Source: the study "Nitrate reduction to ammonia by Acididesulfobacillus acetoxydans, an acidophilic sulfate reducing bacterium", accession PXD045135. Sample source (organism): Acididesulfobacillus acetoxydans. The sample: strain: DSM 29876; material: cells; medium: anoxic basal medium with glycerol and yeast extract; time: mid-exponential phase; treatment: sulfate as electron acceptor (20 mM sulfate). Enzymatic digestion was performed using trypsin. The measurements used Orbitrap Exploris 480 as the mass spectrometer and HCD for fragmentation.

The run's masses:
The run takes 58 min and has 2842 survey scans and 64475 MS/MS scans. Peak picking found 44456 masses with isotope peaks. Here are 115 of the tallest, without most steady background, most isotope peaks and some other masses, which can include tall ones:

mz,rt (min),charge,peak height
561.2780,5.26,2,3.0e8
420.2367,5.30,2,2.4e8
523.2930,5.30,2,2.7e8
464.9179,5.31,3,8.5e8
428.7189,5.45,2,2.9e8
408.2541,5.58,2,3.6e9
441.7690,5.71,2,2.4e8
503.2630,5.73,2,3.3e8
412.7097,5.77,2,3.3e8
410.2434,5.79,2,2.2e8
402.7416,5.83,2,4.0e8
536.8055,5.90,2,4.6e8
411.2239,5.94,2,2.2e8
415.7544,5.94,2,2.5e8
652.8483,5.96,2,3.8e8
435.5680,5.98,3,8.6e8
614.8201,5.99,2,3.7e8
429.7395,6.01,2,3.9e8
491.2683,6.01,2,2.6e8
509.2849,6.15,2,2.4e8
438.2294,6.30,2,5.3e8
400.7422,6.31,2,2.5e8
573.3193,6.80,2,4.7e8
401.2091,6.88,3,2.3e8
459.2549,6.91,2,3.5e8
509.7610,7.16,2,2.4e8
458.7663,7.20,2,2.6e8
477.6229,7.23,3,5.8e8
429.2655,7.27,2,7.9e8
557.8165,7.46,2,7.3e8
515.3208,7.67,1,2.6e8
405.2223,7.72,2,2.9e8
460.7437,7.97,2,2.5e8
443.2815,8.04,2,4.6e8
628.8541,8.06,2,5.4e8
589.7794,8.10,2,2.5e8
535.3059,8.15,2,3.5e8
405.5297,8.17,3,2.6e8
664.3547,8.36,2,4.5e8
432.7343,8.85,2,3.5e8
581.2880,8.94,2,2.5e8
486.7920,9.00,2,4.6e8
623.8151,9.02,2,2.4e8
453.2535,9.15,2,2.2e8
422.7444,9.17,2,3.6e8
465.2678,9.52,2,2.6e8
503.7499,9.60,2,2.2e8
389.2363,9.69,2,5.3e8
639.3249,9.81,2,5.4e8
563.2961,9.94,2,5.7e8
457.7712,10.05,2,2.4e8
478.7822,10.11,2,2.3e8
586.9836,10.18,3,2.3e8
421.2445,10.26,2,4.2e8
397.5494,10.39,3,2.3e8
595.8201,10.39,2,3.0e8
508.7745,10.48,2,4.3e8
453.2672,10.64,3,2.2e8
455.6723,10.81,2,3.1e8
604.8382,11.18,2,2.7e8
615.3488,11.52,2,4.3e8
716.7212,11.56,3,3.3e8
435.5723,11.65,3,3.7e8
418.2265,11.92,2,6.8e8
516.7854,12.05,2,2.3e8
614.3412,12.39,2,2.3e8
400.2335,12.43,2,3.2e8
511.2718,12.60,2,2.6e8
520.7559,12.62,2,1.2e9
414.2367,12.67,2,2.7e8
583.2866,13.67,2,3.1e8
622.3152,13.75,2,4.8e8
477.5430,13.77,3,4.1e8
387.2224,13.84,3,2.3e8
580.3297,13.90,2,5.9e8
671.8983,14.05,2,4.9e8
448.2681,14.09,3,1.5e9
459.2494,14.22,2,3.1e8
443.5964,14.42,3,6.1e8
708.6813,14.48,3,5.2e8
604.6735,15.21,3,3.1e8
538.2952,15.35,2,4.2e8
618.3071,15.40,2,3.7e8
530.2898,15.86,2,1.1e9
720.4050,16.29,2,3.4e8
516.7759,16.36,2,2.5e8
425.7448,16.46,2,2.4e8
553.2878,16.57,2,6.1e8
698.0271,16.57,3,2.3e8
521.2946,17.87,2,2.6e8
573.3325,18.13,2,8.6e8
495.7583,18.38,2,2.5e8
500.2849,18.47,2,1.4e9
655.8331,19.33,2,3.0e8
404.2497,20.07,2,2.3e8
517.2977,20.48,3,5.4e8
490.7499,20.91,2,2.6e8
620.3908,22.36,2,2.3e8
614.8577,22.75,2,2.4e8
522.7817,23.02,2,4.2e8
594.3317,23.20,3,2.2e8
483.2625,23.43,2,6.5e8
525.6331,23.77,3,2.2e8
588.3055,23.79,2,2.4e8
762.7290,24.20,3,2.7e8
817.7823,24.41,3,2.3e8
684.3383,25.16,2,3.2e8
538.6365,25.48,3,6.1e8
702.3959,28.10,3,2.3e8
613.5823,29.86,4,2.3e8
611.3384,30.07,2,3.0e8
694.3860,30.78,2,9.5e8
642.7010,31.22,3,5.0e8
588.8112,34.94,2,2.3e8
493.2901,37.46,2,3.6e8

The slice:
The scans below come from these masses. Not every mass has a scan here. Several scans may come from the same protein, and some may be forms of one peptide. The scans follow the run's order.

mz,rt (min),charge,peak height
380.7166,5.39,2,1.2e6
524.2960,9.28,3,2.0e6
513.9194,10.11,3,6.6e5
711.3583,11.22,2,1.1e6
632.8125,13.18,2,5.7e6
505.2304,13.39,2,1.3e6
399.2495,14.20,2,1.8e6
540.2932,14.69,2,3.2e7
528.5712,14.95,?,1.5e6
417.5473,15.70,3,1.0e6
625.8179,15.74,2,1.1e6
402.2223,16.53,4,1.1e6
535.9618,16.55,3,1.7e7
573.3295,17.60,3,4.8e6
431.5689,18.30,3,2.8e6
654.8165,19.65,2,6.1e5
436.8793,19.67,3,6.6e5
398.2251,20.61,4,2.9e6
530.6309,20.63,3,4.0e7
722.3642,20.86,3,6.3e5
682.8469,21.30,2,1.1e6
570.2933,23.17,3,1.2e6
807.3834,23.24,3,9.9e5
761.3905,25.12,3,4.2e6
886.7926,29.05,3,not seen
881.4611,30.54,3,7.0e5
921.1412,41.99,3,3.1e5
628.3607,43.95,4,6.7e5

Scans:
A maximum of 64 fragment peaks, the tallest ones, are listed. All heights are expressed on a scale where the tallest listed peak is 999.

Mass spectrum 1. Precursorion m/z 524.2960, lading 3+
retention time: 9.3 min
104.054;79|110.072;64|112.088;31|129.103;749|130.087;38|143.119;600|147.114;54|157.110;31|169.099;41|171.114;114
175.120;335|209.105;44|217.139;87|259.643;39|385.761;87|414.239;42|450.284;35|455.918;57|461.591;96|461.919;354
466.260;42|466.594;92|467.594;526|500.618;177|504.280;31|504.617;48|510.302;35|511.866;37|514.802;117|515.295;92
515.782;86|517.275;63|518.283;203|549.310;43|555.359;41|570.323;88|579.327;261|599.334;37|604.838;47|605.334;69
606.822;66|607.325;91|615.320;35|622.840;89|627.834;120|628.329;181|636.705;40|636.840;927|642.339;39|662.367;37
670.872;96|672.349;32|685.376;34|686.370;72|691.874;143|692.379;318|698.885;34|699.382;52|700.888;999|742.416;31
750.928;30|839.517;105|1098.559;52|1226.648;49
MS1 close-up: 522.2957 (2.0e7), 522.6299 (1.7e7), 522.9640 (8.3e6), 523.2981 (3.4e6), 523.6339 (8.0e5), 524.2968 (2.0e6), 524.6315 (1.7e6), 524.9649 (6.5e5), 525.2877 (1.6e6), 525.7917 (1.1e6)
Top candidate: AVKDEEEIGRIRR (99%)
Fragment annotation:
112.088 immonium R-NH3
143.119 a2
157.110 y1-H2O
171.114 b2
175.120 y1
385.761 y6²⁺
414.239 b4
450.284 y7²⁺
467.594 y11³⁺
500.618 y12³⁺
514.802 y8²⁺
570.323 y9-H2O²⁺
579.327 y9²⁺
627.834 y10-H2O²⁺
628.329 y10-NH3²⁺
636.840 y10²⁺
692.379 y11-NH3²⁺
698.885 b12²⁺
699.382 b12²⁺ isotope
700.888 y11²⁺

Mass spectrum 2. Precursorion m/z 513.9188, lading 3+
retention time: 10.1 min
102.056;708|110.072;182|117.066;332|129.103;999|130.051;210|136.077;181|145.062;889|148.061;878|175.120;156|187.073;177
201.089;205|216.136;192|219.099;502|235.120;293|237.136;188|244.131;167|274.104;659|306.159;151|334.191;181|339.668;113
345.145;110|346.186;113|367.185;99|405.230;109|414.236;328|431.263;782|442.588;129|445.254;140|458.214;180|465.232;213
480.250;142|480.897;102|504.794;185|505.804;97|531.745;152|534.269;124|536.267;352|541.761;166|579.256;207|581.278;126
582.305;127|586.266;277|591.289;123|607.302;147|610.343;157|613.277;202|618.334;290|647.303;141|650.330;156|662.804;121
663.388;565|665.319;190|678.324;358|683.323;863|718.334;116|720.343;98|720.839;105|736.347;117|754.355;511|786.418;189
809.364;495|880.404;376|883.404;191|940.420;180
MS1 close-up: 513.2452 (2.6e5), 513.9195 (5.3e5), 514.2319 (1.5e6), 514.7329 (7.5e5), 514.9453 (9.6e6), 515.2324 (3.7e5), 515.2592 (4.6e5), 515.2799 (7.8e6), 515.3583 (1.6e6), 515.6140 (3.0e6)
Top candidate: SKVYFADM(+15.99)HVNGR (99%)
Fragment annotation:
110.072 immonium H
136.077 immonium Y
175.120 y1
216.136 b2
346.186 y3
445.254 y4
458.214 y8²⁺
531.745 y9²⁺
581.278 y10-CH4SO²⁺
613.277 y10²⁺
683.323 b12²⁺
940.420 b8-H2O
Likely co-fragmented peptide: SGEAPHVMAE/2 at m/z 514.23, with b2 145.062, y1 148.061, y2 219.099, b3 274.104, b4 345.145, b6 579.256, y5 586.266, b7 678.324, y7 754.355, b8 809.364, b9 880.404, y8 883.404

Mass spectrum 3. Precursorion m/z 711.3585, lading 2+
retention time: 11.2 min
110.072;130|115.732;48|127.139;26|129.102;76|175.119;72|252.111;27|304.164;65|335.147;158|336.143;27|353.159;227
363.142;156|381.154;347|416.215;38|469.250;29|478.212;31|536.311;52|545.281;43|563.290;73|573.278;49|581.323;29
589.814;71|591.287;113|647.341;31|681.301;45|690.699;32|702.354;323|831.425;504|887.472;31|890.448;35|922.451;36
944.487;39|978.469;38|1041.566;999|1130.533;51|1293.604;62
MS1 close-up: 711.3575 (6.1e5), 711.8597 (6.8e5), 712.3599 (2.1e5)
Top candidate: EGGHPIPLTSEER (99%)
Fragment annotation:
110.072 immonium H
175.119 y1
252.111 GGH internal
304.164 y2
353.159 a4
363.142 b4-H2O
381.154 b4
416.215 y7²⁺
478.212 b5
573.278 b6-H2O
589.814 y10²⁺
591.287 b6
702.354 parent-H2O²⁺
831.425 y7
1041.566 y9

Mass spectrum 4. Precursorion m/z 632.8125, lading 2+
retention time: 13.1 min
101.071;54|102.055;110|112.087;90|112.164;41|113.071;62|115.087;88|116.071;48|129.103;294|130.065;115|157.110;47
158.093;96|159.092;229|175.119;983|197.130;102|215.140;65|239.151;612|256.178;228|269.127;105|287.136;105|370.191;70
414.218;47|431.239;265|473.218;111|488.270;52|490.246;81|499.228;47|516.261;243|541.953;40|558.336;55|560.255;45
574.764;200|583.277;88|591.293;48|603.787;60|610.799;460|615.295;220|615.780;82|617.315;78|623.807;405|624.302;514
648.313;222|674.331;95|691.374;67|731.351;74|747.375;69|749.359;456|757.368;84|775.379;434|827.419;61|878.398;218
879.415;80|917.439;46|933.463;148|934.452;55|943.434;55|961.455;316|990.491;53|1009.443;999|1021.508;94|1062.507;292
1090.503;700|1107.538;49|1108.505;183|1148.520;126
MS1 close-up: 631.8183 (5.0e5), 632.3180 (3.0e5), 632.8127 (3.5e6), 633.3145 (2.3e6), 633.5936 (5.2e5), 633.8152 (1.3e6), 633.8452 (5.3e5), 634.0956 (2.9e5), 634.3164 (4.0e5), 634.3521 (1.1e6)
Top candidate: VRMETGTWER (99%)
Fragment annotation:
102.055 immonium E
112.087 immonium R-NH3
157.110 y1-H2O
158.093 y1-NH3
159.092 immonium W
175.119 y1
239.151 b2-NH3
256.178 b2
287.136 y2-NH3
370.191 b3-NH3
473.218 y3-NH3
488.270 a4
490.246 y3
516.261 b4
574.764 y9-NH3²⁺
583.277 y9²⁺
591.293 y4
617.315 b5
623.807 parent-H2O²⁺
624.302 parent-NH3²⁺
648.313 y5
674.331 b6
731.351 y6-H2O
749.359 y6
757.368 b7-H2O
775.379 b7
878.398 y7
933.463 a8
961.455 b8
1009.443 y8
1062.507 a9
1090.503 b9
1148.520 y9-NH3

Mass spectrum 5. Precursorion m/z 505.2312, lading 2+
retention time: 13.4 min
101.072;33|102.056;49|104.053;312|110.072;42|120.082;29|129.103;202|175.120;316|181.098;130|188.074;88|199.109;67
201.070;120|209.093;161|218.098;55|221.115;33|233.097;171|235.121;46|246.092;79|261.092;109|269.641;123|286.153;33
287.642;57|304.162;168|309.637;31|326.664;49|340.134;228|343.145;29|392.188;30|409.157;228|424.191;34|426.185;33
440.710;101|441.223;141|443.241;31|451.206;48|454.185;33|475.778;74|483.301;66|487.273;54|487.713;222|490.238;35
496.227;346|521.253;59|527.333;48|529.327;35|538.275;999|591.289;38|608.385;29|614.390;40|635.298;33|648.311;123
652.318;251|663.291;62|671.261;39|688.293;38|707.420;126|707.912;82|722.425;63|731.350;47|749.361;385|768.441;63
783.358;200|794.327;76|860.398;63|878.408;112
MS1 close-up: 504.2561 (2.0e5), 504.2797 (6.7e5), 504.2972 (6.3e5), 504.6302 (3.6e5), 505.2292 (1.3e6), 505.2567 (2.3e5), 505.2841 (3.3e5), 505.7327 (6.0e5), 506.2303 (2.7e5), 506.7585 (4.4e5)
Against scan 4, this peptide measures about 255.16 Da lighter. Shared peaks include that scan's y1, y3, y4, y5, y6 and y7. Shifted by that mass: that scan's b4 to 261.092 (b2 here).
Top candidate: METGTWER (90%)
Fragment annotation:
102.056 immonium E
104.053 immonium M
175.120 y1
233.097 a2
261.092 b2
286.153 y2-H2O
304.162 y2
490.238 y3
496.227 parent-H2O²⁺
591.289 y4
648.311 y5
731.350 y6-H2O
749.361 y6
860.398 y7-H2O
878.408 y7

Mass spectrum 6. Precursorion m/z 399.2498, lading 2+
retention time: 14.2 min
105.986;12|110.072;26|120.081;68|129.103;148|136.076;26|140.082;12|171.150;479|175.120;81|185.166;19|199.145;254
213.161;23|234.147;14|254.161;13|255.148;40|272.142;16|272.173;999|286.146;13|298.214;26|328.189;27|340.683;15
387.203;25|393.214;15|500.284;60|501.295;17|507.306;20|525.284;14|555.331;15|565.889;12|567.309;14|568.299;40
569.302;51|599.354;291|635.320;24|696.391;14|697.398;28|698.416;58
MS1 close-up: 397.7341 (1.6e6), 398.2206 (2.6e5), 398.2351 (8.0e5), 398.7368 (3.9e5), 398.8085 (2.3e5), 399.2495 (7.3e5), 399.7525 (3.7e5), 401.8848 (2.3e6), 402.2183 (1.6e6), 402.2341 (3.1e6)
Top candidate: VVVLDPR (99%)
Fragment annotation:
171.150 a2
175.120 y1
185.166 VL-CO internal
199.145 b2
213.161 VL internal
254.161 y2-H2O
255.148 y2-NH3
272.173 y2
298.214 b3
328.189 VLD internal
387.203 y3
500.284 y4
599.354 y5
698.416 y6

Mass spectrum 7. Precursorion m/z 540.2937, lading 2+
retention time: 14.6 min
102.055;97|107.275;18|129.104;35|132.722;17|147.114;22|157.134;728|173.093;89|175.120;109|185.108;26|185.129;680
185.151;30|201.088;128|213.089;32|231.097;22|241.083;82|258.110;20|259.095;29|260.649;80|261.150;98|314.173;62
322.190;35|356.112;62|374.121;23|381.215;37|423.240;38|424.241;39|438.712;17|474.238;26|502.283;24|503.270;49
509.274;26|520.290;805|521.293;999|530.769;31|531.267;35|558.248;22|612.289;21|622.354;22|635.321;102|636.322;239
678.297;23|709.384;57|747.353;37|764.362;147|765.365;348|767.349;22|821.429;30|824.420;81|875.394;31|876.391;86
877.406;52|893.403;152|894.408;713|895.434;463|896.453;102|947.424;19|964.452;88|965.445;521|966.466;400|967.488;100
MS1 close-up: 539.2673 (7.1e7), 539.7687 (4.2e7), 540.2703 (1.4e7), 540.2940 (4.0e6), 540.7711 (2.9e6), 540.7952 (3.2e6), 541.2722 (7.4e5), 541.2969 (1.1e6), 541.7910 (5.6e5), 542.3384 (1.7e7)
Top candidate: IAADSLQYAK (99%)
Fragment annotation:
129.104 y1-H2O
147.114 y1
157.134 a2
185.129 b2
258.110 AAD internal
381.215 y3
509.274 y4
622.354 y5
709.384 y6
824.420 y7
Likely co-fragmented peptide: LAEEDPTFR/2 at m/z 539.27, with y1 175.120, b3 314.173, y2 322.190, y3 423.240, y4 520.290, y5 635.321, y6 764.362, y7 893.403

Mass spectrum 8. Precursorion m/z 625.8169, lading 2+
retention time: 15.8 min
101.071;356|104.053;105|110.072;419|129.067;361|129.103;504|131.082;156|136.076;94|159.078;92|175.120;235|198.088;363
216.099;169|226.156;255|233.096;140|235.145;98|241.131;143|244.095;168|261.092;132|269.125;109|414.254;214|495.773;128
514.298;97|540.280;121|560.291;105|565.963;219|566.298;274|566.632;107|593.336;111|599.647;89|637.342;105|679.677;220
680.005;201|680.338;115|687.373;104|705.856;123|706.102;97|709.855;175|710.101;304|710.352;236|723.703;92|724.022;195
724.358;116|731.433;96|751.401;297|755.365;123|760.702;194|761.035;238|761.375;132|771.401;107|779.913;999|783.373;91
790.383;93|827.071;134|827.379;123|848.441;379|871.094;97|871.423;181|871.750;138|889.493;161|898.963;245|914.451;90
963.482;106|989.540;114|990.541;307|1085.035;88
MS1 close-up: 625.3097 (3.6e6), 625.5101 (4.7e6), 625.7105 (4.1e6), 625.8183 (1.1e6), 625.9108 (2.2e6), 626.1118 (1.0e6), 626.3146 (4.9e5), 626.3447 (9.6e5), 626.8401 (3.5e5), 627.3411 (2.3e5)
Relative to scan 5, the neutral mass is about 241.17 Da heavier. Recurring here: that scan's b2. Shifted by that mass: that scan's y5 to 889.493 (y7 here), y6 to 990.541 (y8 here).
Top candidate: METGTWERIK (90%)
Fragment annotation:
104.053 immonium M
129.103 y1-H2O
233.096 a2
261.092 b2
495.773 y8²⁺
560.291 y9²⁺
889.493 y7
990.541 y8

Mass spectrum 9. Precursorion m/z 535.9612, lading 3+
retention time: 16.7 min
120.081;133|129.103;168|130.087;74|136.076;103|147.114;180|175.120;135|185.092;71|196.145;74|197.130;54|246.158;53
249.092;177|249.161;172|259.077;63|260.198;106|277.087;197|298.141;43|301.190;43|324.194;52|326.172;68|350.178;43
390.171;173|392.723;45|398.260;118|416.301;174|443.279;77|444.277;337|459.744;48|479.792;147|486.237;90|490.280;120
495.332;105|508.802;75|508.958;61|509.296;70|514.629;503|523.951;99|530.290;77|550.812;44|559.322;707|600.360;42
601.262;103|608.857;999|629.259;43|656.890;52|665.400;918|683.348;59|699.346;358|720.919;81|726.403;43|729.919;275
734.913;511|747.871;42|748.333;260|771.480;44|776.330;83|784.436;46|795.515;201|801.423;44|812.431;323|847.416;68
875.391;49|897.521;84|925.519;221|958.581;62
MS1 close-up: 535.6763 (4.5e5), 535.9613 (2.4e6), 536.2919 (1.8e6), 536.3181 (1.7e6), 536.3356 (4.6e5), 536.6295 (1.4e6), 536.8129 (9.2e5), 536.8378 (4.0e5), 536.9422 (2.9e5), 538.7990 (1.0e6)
Top candidate: M(+15.99)ELVTESRLDKLR (99%)
Fragment annotation:
175.120 y1
249.092 a2
259.077 b2-H2O
277.087 b2
326.172 b3-CH4SO
390.171 b3
416.301 y3
444.277 y7²⁺
508.802 y8²⁺
514.629 parent-CH4SO³⁺
530.290 parent-NH3³⁺
550.812 y9-NH3²⁺
559.322 y9²⁺
608.857 y10²⁺
656.890 y11-NH3²⁺
665.400 y11²⁺
720.919 y12-H2O²⁺
729.919 y12²⁺
Likely co-fragmented peptide: IYGPVKLPGK/2 at m/z 536.33, with y1 147.114, y3 301.190, b7 771.480, y8 795.515, y9 958.581

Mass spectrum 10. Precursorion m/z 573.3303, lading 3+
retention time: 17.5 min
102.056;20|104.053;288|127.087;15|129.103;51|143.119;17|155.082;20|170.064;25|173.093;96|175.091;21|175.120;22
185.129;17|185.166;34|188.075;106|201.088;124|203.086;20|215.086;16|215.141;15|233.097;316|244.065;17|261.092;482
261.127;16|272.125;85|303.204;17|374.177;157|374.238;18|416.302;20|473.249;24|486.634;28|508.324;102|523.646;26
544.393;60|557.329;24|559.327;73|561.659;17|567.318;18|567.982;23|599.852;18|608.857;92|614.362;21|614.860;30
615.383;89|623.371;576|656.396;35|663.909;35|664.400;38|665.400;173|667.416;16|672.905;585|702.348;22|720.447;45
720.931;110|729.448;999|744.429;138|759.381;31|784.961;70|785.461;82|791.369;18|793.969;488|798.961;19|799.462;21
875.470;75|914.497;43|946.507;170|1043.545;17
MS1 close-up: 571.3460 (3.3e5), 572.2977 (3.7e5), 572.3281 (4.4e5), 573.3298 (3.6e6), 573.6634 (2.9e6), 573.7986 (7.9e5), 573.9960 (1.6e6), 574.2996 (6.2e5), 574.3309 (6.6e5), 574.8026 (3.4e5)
Top candidate: MELVTESRLDKLRK (99%)
Fragment annotation:
102.056 immonium E
104.053 immonium M
129.103 y1-H2O
233.097 a2
261.092 b2
374.177 b3
416.302 y3
473.249 b4
486.634 y12³⁺
508.324 y8²⁺
544.393 y4
614.362 y10-H2O²⁺
614.860 y10-NH3²⁺
623.371 y10²⁺
672.905 y11²⁺
720.447 y12-H2O²⁺
720.931 y12-NH3²⁺
729.448 y12²⁺
784.961 y13-H2O²⁺
785.461 y13-NH3²⁺
793.969 y13²⁺

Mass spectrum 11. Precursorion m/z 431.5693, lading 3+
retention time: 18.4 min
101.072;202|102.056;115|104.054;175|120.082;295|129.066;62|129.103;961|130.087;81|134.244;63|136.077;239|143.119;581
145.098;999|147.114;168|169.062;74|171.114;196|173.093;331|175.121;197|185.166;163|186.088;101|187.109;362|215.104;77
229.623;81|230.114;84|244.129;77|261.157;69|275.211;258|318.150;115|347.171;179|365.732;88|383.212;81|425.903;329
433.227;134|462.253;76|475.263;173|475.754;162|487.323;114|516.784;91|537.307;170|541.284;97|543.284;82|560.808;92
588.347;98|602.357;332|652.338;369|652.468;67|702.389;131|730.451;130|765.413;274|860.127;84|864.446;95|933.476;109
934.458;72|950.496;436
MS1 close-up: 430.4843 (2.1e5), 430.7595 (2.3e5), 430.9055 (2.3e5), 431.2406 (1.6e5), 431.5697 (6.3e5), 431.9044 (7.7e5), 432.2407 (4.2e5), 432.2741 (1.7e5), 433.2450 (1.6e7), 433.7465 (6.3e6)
Top candidate: TAGIGQIDFDKK (99%)
Fragment annotation:
101.072 immonium Q
120.082 immonium F
129.066 AG internal
129.103 y1-H2O
130.087 y1-NH3
143.119 GI-CO internal
145.098 a2
147.114 y1
171.114 GI internal
173.093 b2
186.088 GQ internal
187.109 y3-NH3²⁺
230.114 b3
244.129 DK internal
275.211 y2
318.150 y5-NH3²⁺
383.212 y6²⁺
475.754 y8²⁺
537.307 y4
560.808 y10²⁺
652.338 y5
765.413 y6
933.476 y8-NH3
950.496 y8

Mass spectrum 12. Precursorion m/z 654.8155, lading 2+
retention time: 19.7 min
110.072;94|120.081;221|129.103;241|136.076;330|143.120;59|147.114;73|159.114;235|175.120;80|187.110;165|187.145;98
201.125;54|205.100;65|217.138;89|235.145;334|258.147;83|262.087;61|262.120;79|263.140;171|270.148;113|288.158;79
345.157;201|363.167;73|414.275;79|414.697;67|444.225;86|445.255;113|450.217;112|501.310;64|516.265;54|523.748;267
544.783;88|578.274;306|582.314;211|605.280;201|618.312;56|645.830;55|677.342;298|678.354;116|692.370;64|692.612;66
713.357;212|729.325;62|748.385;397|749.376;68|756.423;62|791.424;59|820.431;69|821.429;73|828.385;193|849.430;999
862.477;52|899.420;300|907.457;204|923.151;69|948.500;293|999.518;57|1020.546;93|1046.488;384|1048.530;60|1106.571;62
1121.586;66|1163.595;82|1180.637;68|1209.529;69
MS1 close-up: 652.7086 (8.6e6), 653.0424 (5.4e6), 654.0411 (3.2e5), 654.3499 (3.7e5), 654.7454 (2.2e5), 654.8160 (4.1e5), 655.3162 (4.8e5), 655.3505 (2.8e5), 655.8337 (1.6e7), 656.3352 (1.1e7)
Top candidate: VYFADMHVNGR (99%)
Fragment annotation:
110.072 immonium H
120.081 immonium F
136.076 immonium Y
175.120 y1
235.145 a2
263.140 b2
414.697 y7²⁺
445.255 y4
450.217 y8²⁺
523.748 y9²⁺
582.314 y5
605.280 y10²⁺
713.357 y6
828.385 y7
899.420 y8
1046.488 y9
Likely co-fragmented peptide: SVTLSSTMSPAVK/2 at m/z 654.35, with y1 147.114, b2 187.110, b3 288.158, y4 414.275, y8 820.431, y9 907.457, y10 1020.546, y11 1121.586

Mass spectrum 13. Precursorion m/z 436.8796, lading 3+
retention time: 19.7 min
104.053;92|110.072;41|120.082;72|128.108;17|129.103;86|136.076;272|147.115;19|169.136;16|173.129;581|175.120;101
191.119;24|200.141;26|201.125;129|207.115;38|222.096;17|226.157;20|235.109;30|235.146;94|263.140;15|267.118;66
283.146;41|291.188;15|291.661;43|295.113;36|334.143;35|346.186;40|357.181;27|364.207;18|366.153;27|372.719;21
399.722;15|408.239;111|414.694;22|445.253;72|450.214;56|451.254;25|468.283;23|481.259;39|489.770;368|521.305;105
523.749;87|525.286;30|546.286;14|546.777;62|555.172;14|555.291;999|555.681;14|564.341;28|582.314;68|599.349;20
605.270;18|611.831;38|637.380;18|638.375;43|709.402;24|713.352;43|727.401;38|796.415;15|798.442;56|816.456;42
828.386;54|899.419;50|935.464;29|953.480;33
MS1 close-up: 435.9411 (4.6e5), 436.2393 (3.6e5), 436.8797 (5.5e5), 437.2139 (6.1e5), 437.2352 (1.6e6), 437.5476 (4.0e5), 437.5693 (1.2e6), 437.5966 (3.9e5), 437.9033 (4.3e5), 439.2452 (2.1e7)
Same neutral mass as scan 12, at another charge and at about the same time. Shared peaks include scan 12's y4, y5, y6, y7, y7²⁺, y8, y8²⁺ and y9²⁺.
Top candidate: VYFADMHVNGR (99%)
Fragment annotation:
104.053 immonium M
110.072 immonium H
120.082 immonium F
136.076 immonium Y
175.120 y1
235.146 a2
263.140 b2
283.146 y5-NH3²⁺
291.661 y5²⁺
334.143 FAD internal
346.186 y3
357.181 y6²⁺
414.694 y7²⁺
445.253 y4
450.214 y8²⁺
523.749 y9²⁺
582.314 y5
713.352 y6
828.386 y7
899.419 y8

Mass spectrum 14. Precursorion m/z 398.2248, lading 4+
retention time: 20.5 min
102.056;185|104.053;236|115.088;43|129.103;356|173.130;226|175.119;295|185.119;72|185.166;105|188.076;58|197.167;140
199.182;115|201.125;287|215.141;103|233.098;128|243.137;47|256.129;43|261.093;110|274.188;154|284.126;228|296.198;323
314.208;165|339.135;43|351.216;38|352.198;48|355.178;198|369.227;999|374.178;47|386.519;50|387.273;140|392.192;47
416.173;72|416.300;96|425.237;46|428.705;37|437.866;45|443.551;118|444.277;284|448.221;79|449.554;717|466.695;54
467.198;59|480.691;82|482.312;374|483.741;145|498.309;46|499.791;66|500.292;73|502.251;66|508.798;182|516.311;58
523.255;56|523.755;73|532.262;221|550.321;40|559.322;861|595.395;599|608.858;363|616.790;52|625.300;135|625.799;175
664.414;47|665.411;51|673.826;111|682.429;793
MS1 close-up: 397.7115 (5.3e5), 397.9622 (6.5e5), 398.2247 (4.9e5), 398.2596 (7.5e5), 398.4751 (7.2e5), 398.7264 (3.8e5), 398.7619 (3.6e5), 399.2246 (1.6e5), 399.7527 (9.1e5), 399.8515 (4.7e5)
Compared with scan 9, the neutral mass is about 15.99 Da lighter. The peaks in common include scan 9's y1, y3, y7²⁺, y8²⁺, y9²⁺ and y10²⁺. Shifted by that mass: scan 9's b2 to 261.093, b3 to 374.178.
Top candidate: MELVTESRLDKLR (99%)
Fragment annotation:
102.056 immonium E
104.053 immonium M
175.119 y1
233.098 a2
261.093 b2
296.198 LVT-H2O internal
314.208 LVT internal
374.178 b3
416.300 y3
444.277 y7²⁺
499.791 y8-H2O²⁺
500.292 y8-H2O²⁺ isotope
508.798 y8²⁺
550.321 y9-H2O²⁺
559.322 y9²⁺
608.858 y10²⁺

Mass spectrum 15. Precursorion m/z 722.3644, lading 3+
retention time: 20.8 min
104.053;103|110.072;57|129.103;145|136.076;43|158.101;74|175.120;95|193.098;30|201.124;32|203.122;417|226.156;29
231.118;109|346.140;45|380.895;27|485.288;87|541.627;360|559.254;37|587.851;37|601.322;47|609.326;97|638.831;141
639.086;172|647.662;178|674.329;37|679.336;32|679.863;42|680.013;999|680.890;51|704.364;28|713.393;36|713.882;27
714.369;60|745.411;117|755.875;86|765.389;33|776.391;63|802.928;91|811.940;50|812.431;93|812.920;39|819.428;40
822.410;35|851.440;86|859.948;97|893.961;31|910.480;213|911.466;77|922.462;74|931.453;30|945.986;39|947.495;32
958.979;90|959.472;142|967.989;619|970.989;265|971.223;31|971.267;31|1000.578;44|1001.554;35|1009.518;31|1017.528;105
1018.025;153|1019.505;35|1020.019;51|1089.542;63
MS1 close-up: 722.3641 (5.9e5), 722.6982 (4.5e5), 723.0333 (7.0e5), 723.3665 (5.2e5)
Top candidate: MVDTNDEWITTRTGIKER (99%)
Fragment annotation:
104.053 immonium M
175.120 y1
203.122 a2
231.118 b2
346.140 b3
587.851 y10²⁺
680.890 y11²⁺
745.411 y12²⁺
802.928 y13²⁺
851.440 y14-NH3²⁺
859.948 y14²⁺
910.480 y15²⁺
922.462 b16-H2O²⁺
931.453 b16²⁺
958.979 y16-H2O²⁺
959.472 y16-NH3²⁺
967.989 y16²⁺
1017.528 y17²⁺
1018.025 y17²⁺ isotope

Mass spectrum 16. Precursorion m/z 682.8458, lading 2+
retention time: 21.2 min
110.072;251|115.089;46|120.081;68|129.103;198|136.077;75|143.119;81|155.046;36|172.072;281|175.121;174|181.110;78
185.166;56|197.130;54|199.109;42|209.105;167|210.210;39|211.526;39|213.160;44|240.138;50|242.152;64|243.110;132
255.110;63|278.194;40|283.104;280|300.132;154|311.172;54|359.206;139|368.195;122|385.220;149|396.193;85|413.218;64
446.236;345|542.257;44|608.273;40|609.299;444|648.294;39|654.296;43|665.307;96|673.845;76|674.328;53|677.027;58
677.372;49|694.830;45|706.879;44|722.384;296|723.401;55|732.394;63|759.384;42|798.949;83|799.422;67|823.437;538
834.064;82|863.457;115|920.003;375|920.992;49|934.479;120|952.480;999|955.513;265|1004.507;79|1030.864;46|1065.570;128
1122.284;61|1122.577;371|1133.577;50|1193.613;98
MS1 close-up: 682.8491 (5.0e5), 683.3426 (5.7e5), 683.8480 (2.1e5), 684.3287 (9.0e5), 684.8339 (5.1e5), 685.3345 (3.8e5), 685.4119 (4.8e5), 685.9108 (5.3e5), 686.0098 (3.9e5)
Top candidate: GNAGIETLYSPSR (99%)
Fragment annotation:
136.077 immonium Y
155.046 b2-NH3
172.072 b2
175.121 y1
242.152 AGI internal
243.110 b3
283.104 b4-NH3
300.132 b4
359.206 y3
385.220 a5
396.193 b5-NH3
413.218 b5
446.236 y4
542.257 b6
609.299 y5
673.845 parent-H2O²⁺
674.328 parent-NH3²⁺
722.384 y6
823.437 y7
934.479 y8-H2O
952.480 y8
1065.570 y9
1122.577 y10
1193.613 y11

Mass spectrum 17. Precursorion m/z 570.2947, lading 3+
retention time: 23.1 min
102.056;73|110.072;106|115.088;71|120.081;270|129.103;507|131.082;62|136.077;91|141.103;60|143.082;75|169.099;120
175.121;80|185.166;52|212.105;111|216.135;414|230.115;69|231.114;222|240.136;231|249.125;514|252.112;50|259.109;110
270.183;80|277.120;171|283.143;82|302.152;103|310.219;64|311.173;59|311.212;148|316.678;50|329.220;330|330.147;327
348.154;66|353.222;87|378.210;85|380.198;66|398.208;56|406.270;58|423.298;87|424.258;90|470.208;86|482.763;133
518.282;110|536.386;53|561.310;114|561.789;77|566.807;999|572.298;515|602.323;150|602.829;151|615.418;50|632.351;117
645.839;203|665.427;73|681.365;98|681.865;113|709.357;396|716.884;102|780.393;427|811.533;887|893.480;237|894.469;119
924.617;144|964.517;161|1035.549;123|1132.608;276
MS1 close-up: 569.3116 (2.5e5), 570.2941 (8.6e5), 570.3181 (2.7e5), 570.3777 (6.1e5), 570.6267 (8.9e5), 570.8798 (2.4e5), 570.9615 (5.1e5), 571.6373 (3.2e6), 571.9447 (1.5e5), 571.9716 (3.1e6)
Top candidate: EFAASAPAAIAHPNWR (99%)
Fragment annotation:
102.056 a1
110.072 immonium H
115.088 AA-CO internal
120.081 immonium F
141.103 AP-CO internal
143.082 AA internal
169.099 AP internal
175.121 y1
212.105 PN internal
230.115 AAS internal
240.136 APA internal
249.125 a2
259.109 b2-H2O
277.120 b2
311.173 APAA internal
330.147 b3-H2O
348.154 b3
353.222 PAAI internal
424.258 PAAIA internal
482.763 y8²⁺
518.282 y9²⁺
566.807 y10²⁺
572.298 y4
602.323 y11²⁺
602.829 y11²⁺ isotope
645.839 y12²⁺
681.365 y13²⁺
681.865 y13²⁺ isotope
709.357 y5
716.884 y14²⁺
780.393 y6
893.480 y7
964.517 y8
1035.549 y9
1132.608 y10

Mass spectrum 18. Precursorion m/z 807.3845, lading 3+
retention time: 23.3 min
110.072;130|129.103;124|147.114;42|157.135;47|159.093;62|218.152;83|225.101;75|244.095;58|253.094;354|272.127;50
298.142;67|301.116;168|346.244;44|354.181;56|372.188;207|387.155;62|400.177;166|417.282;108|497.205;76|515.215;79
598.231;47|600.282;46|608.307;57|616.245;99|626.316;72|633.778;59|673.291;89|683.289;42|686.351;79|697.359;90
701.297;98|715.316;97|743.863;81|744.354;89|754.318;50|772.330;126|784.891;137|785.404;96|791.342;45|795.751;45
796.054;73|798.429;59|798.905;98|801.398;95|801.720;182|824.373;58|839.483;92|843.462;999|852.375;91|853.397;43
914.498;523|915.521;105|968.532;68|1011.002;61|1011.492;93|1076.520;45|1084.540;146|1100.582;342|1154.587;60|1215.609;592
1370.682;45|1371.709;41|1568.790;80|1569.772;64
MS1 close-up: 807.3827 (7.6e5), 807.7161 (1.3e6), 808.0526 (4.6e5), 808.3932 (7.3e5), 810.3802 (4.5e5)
Top candidate: DHFTDVHPTTDWEGTINHAVK (99%)
Fragment annotation:
110.072 immonium H
129.103 y1-H2O
147.114 y1
159.093 immonium W
225.101 a2
253.094 b2
598.231 b5-H2O
616.245 b5
626.316 y11-H2O²⁺
633.778 b11²⁺
715.316 b6
784.891 y14²⁺
791.342 b13²⁺
801.398 parent-H2O³⁺
801.720 parent-NH3³⁺
824.373 a7
839.483 y8
852.375 b7
968.532 y9
1011.002 y18²⁺
1084.540 y19²⁺
1154.587 y10
1370.682 y12
1568.790 y14

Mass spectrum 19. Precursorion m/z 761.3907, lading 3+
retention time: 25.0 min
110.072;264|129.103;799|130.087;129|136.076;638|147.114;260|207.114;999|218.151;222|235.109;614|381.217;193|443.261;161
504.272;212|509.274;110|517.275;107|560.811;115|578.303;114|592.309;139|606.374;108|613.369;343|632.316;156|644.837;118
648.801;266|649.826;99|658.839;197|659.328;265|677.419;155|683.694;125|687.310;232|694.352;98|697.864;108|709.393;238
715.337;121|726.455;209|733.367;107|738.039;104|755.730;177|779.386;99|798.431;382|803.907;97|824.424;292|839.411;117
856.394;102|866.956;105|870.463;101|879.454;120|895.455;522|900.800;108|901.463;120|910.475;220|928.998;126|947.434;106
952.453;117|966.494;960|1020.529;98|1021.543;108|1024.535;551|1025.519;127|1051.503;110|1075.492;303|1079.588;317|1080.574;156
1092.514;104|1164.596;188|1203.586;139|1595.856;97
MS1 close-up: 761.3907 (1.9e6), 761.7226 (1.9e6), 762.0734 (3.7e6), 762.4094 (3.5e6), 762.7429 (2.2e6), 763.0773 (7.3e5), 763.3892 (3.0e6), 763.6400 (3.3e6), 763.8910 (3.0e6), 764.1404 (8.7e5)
Against scan 7, the neutral mass is about 1202.58 Da heavier. The peaks in common include that scan's y1, y3, y4, y6 and y7.
Top candidate: AYLDSHPYQKIAADSLQYAK (99%)
Fragment annotation:
110.072 immonium H
129.103 y1-H2O
130.087 y1-NH3
136.076 immonium Y
147.114 y1
207.114 a2
218.151 y2
235.109 b2
381.217 y3
509.274 y4
649.826 b11-H2O²⁺
658.839 b11²⁺
687.310 b6
694.352 b12²⁺
709.393 y6
798.431 y14²⁺
824.424 y7
866.956 y15²⁺
895.455 y8
901.463 y16-H2O²⁺
910.475 y16²⁺
947.434 b8
966.494 y9
1024.535 y18²⁺
1075.492 b9
1079.588 y10
1203.586 b10
1595.856 y14

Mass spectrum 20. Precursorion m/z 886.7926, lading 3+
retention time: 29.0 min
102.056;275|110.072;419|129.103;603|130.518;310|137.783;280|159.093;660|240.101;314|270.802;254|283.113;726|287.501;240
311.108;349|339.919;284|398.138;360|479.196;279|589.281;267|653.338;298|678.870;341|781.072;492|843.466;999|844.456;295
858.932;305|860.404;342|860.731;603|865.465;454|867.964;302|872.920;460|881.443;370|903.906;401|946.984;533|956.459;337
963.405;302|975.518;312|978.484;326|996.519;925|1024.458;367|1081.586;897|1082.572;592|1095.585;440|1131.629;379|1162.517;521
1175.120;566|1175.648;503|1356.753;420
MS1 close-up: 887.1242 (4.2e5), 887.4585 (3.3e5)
Top candidate: M(+15.99)YSVGIVGTGSYAPEKVLTNADLEK (90%)
Fragment annotation:
102.056 immonium E
129.103 y1-H2O
283.113 a2
311.108 b2
398.138 b3
479.196 b4-H2O
678.870 y12²⁺
858.932 y16-H2O²⁺
867.964 y16²⁺
946.984 y18²⁺
996.519 y19²⁺
1081.586 y21²⁺
1356.753 y12

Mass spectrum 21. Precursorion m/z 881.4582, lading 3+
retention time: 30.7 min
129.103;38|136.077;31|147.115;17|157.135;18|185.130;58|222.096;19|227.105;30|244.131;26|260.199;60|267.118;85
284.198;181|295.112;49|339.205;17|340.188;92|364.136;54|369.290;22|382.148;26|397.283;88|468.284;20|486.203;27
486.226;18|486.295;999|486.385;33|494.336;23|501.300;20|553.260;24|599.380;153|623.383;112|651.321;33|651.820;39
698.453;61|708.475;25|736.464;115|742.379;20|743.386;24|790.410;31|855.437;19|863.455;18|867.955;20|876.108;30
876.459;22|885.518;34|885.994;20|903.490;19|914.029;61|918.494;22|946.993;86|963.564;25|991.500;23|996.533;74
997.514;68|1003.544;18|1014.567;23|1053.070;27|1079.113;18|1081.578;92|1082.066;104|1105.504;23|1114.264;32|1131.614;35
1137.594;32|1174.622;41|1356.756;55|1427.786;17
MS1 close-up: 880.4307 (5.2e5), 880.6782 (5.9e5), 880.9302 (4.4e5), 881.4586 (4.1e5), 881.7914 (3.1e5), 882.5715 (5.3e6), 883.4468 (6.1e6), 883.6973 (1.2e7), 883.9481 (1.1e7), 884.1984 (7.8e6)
Compared with scan 20, this peptide measures about 16.00 Da lighter. Shared peaks include that scan's y12, y16²⁺, y18²⁺, y19²⁺ and y21²⁺. Moved by the same mass: scan 20's b2 to 295.112.
Top candidate: MYSVGIVGTGSYAPEKVLTNADLEK (98%)
Fragment annotation:
129.103 y1-H2O
136.077 immonium Y
147.115 y1
244.131 SVG internal
267.118 a2
295.112 b2
364.136 b3-H2O
382.148 b3
651.321 b6
790.410 y7
867.955 y16²⁺
903.490 y8
918.494 y17²⁺
946.993 y18²⁺
996.533 y19²⁺
1053.070 y20²⁺
1081.578 y21²⁺
1174.622 y23²⁺
1356.756 y12
1427.786 y13

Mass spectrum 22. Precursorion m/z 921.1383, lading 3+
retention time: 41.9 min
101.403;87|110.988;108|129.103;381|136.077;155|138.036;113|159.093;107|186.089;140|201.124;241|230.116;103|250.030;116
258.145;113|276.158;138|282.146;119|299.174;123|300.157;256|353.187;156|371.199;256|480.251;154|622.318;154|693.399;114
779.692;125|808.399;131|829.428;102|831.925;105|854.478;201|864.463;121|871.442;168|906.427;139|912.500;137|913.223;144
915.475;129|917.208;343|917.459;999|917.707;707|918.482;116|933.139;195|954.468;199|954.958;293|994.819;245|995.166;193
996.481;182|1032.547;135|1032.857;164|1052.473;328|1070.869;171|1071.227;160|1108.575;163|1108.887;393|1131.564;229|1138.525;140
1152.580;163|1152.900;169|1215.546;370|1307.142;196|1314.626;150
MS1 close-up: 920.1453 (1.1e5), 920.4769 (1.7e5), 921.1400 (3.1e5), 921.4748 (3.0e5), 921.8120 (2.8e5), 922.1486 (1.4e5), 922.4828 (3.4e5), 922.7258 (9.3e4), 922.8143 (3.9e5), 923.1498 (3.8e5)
Top candidate: EVAAVAAKNPPTIGQVYEDWAADFAK (90%)
Fragment annotation:
129.103 y1-H2O
136.077 immonium Y
159.093 immonium W
201.124 a2
282.146 b3-H2O
299.174 IGQ internal
300.157 b3
353.187 b4-H2O
371.199 b4
480.251 y4
622.318 y6
808.399 y7
854.478 b9
915.475 parent-NH3³⁺
954.468 y17²⁺
1052.473 y9
1215.546 y10
1314.626 y11

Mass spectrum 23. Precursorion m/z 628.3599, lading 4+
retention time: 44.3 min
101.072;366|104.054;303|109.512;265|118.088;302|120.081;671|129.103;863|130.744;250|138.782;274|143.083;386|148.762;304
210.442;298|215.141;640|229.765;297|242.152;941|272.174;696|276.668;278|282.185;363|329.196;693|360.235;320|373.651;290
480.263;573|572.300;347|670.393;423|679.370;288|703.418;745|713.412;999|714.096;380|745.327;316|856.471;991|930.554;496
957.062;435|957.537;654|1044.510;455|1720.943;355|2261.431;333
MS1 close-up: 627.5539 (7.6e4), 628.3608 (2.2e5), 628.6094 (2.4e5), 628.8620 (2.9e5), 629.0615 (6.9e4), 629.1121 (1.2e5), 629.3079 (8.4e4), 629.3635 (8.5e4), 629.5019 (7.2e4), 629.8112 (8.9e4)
Top candidate: AAVMPQKAEDVLTLLQVTLEGRK (90%)
Fragment annotation:
101.072 immonium Q
104.054 immonium M
129.103 y1-H2O
143.083 b2
242.152 b3
360.235 y3
703.418 y6
713.412 y19³⁺
930.554 y8
957.062 y17²⁺

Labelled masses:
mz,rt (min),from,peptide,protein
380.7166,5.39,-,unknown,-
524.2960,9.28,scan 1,AVKDEEEIGRIRR,Aminopeptidase YpdF (A0A8S0WGS5)
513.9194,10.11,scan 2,SKVYFADM(+15.99)HVNGR,Ferredoxin (A0A8S0X4P3)
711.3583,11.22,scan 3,EGGHPIPLTSEER,aroD
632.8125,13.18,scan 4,VRMETGTWER,moaC
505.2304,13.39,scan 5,METGTWER,moaC
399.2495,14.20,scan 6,VVVLDPR,Molybdopterin oxidoreductase Fe4S4 domain protein (A0A8S0W260)
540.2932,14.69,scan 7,IAADSLQYAK,Bacterial extracellular solute-binding protein (A0A8S0W5J7)
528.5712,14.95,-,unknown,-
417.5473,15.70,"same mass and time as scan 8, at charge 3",METGTWERIK,moaC
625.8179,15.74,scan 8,METGTWERIK,moaC
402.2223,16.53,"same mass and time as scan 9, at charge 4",M(+15.99)ELVTESRLDKLR,Aminopeptidase YpdF (A0A8S0WGS5)
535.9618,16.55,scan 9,M(+15.99)ELVTESRLDKLR,Aminopeptidase YpdF (A0A8S0WGS5)
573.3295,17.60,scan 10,MELVTESRLDKLRK,Aminopeptidase YpdF (A0A8S0WGS5)
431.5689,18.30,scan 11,TAGIGQIDFDKK,Ferredoxin (A0A8S0X4P3)
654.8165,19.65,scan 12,VYFADMHVNGR,Ferredoxin (A0A8S0X4P3)
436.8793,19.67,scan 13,VYFADMHVNGR,Ferredoxin (A0A8S0X4P3)
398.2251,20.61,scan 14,MELVTESRLDKLR,Aminopeptidase YpdF (A0A8S0WGS5)
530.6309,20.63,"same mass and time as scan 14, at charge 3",MELVTESRLDKLR,Aminopeptidase YpdF (A0A8S0WGS5)
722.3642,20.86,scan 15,MVDTNDEWITTRTGIKER,fabH
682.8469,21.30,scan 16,GNAGIETLYSPSR,Molybdopterin oxidoreductase Fe4S4 domain protein (A0A8S0W260)
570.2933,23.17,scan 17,EFAASAPAAIAHPNWR,Molybdopterin oxidoreductase Fe4S4 domain protein (A0A8S0W260)
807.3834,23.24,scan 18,DHFTDVHPTTDWEGTINHAVK,Ferredoxin (A0A8S0X4P3)
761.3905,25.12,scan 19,AYLDSHPYQKIAADSLQYAK,Bacterial extracellular solute-binding protein (A0A8S0W5J7)
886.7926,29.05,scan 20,M(+15.99)YSVGIVGTGSYAPEKVLTNADLEK,fabH
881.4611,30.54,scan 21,MYSVGIVGTGSYAPEKVLTNADLEK,fabH
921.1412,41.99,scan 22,EVAAVAAKNPPTIGQVYEDWAADFAK,Bacterial extracellular solute-binding protein (A0A8S0W5J7)
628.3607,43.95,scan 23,AAVMPQKAEDVLTLLQVTLEGRK,aroD

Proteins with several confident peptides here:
- Scans 1, 9, 10 and 14: 3 peptides of Aminopeptidase YpdF (DEACI_2490, A0A8S0WGS5). These scans cover residues 1-14 and 130-142 of its 358 residues.
- Scans 2, 11, 12, 13 and 18: 4 peptides of Ferredoxin (DEACI_1613, A0A8S0X4P3). These scans cover residues 4-16, 29-40 and 335-355 of its 368 residues.
- Scans 3 and 23: 2 peptides of 3-dehydroquinate dehydratase (aroD, A0A8S0WG52). These scans cover residues 93-105 and 179-201 of its 263 residues.
- Scans 4, 5 and 8: 3 peptides of Cyclic pyranopterin monophosphate synthase (moaC, A0A8S0WX52). These scans cover residues 33-44 of its 161 residues.
- Scans 6, 16 and 17: 3 peptides of Molybdopterin oxidoreductase Fe4S4 domain protein (DEACI_1011, A0A8S0W260). These scans cover residues 100-112, 244-250 and 329-344 of its 735 residues.
- Scans 7, 19 and 22: 3 peptides of Bacterial extracellular solute-binding protein (DEACI_4041, A0A8S0W5J7). These scans cover residues 89-114 and 371-390 of its 438 residues.
- Scans 15, 20 and 21: 2 peptides of Beta-ketoacyl-[acyl-carrier-protein] synthase III (fabH, A0A8S0X6P8). These scans cover residues 1-43 of its 333 residues.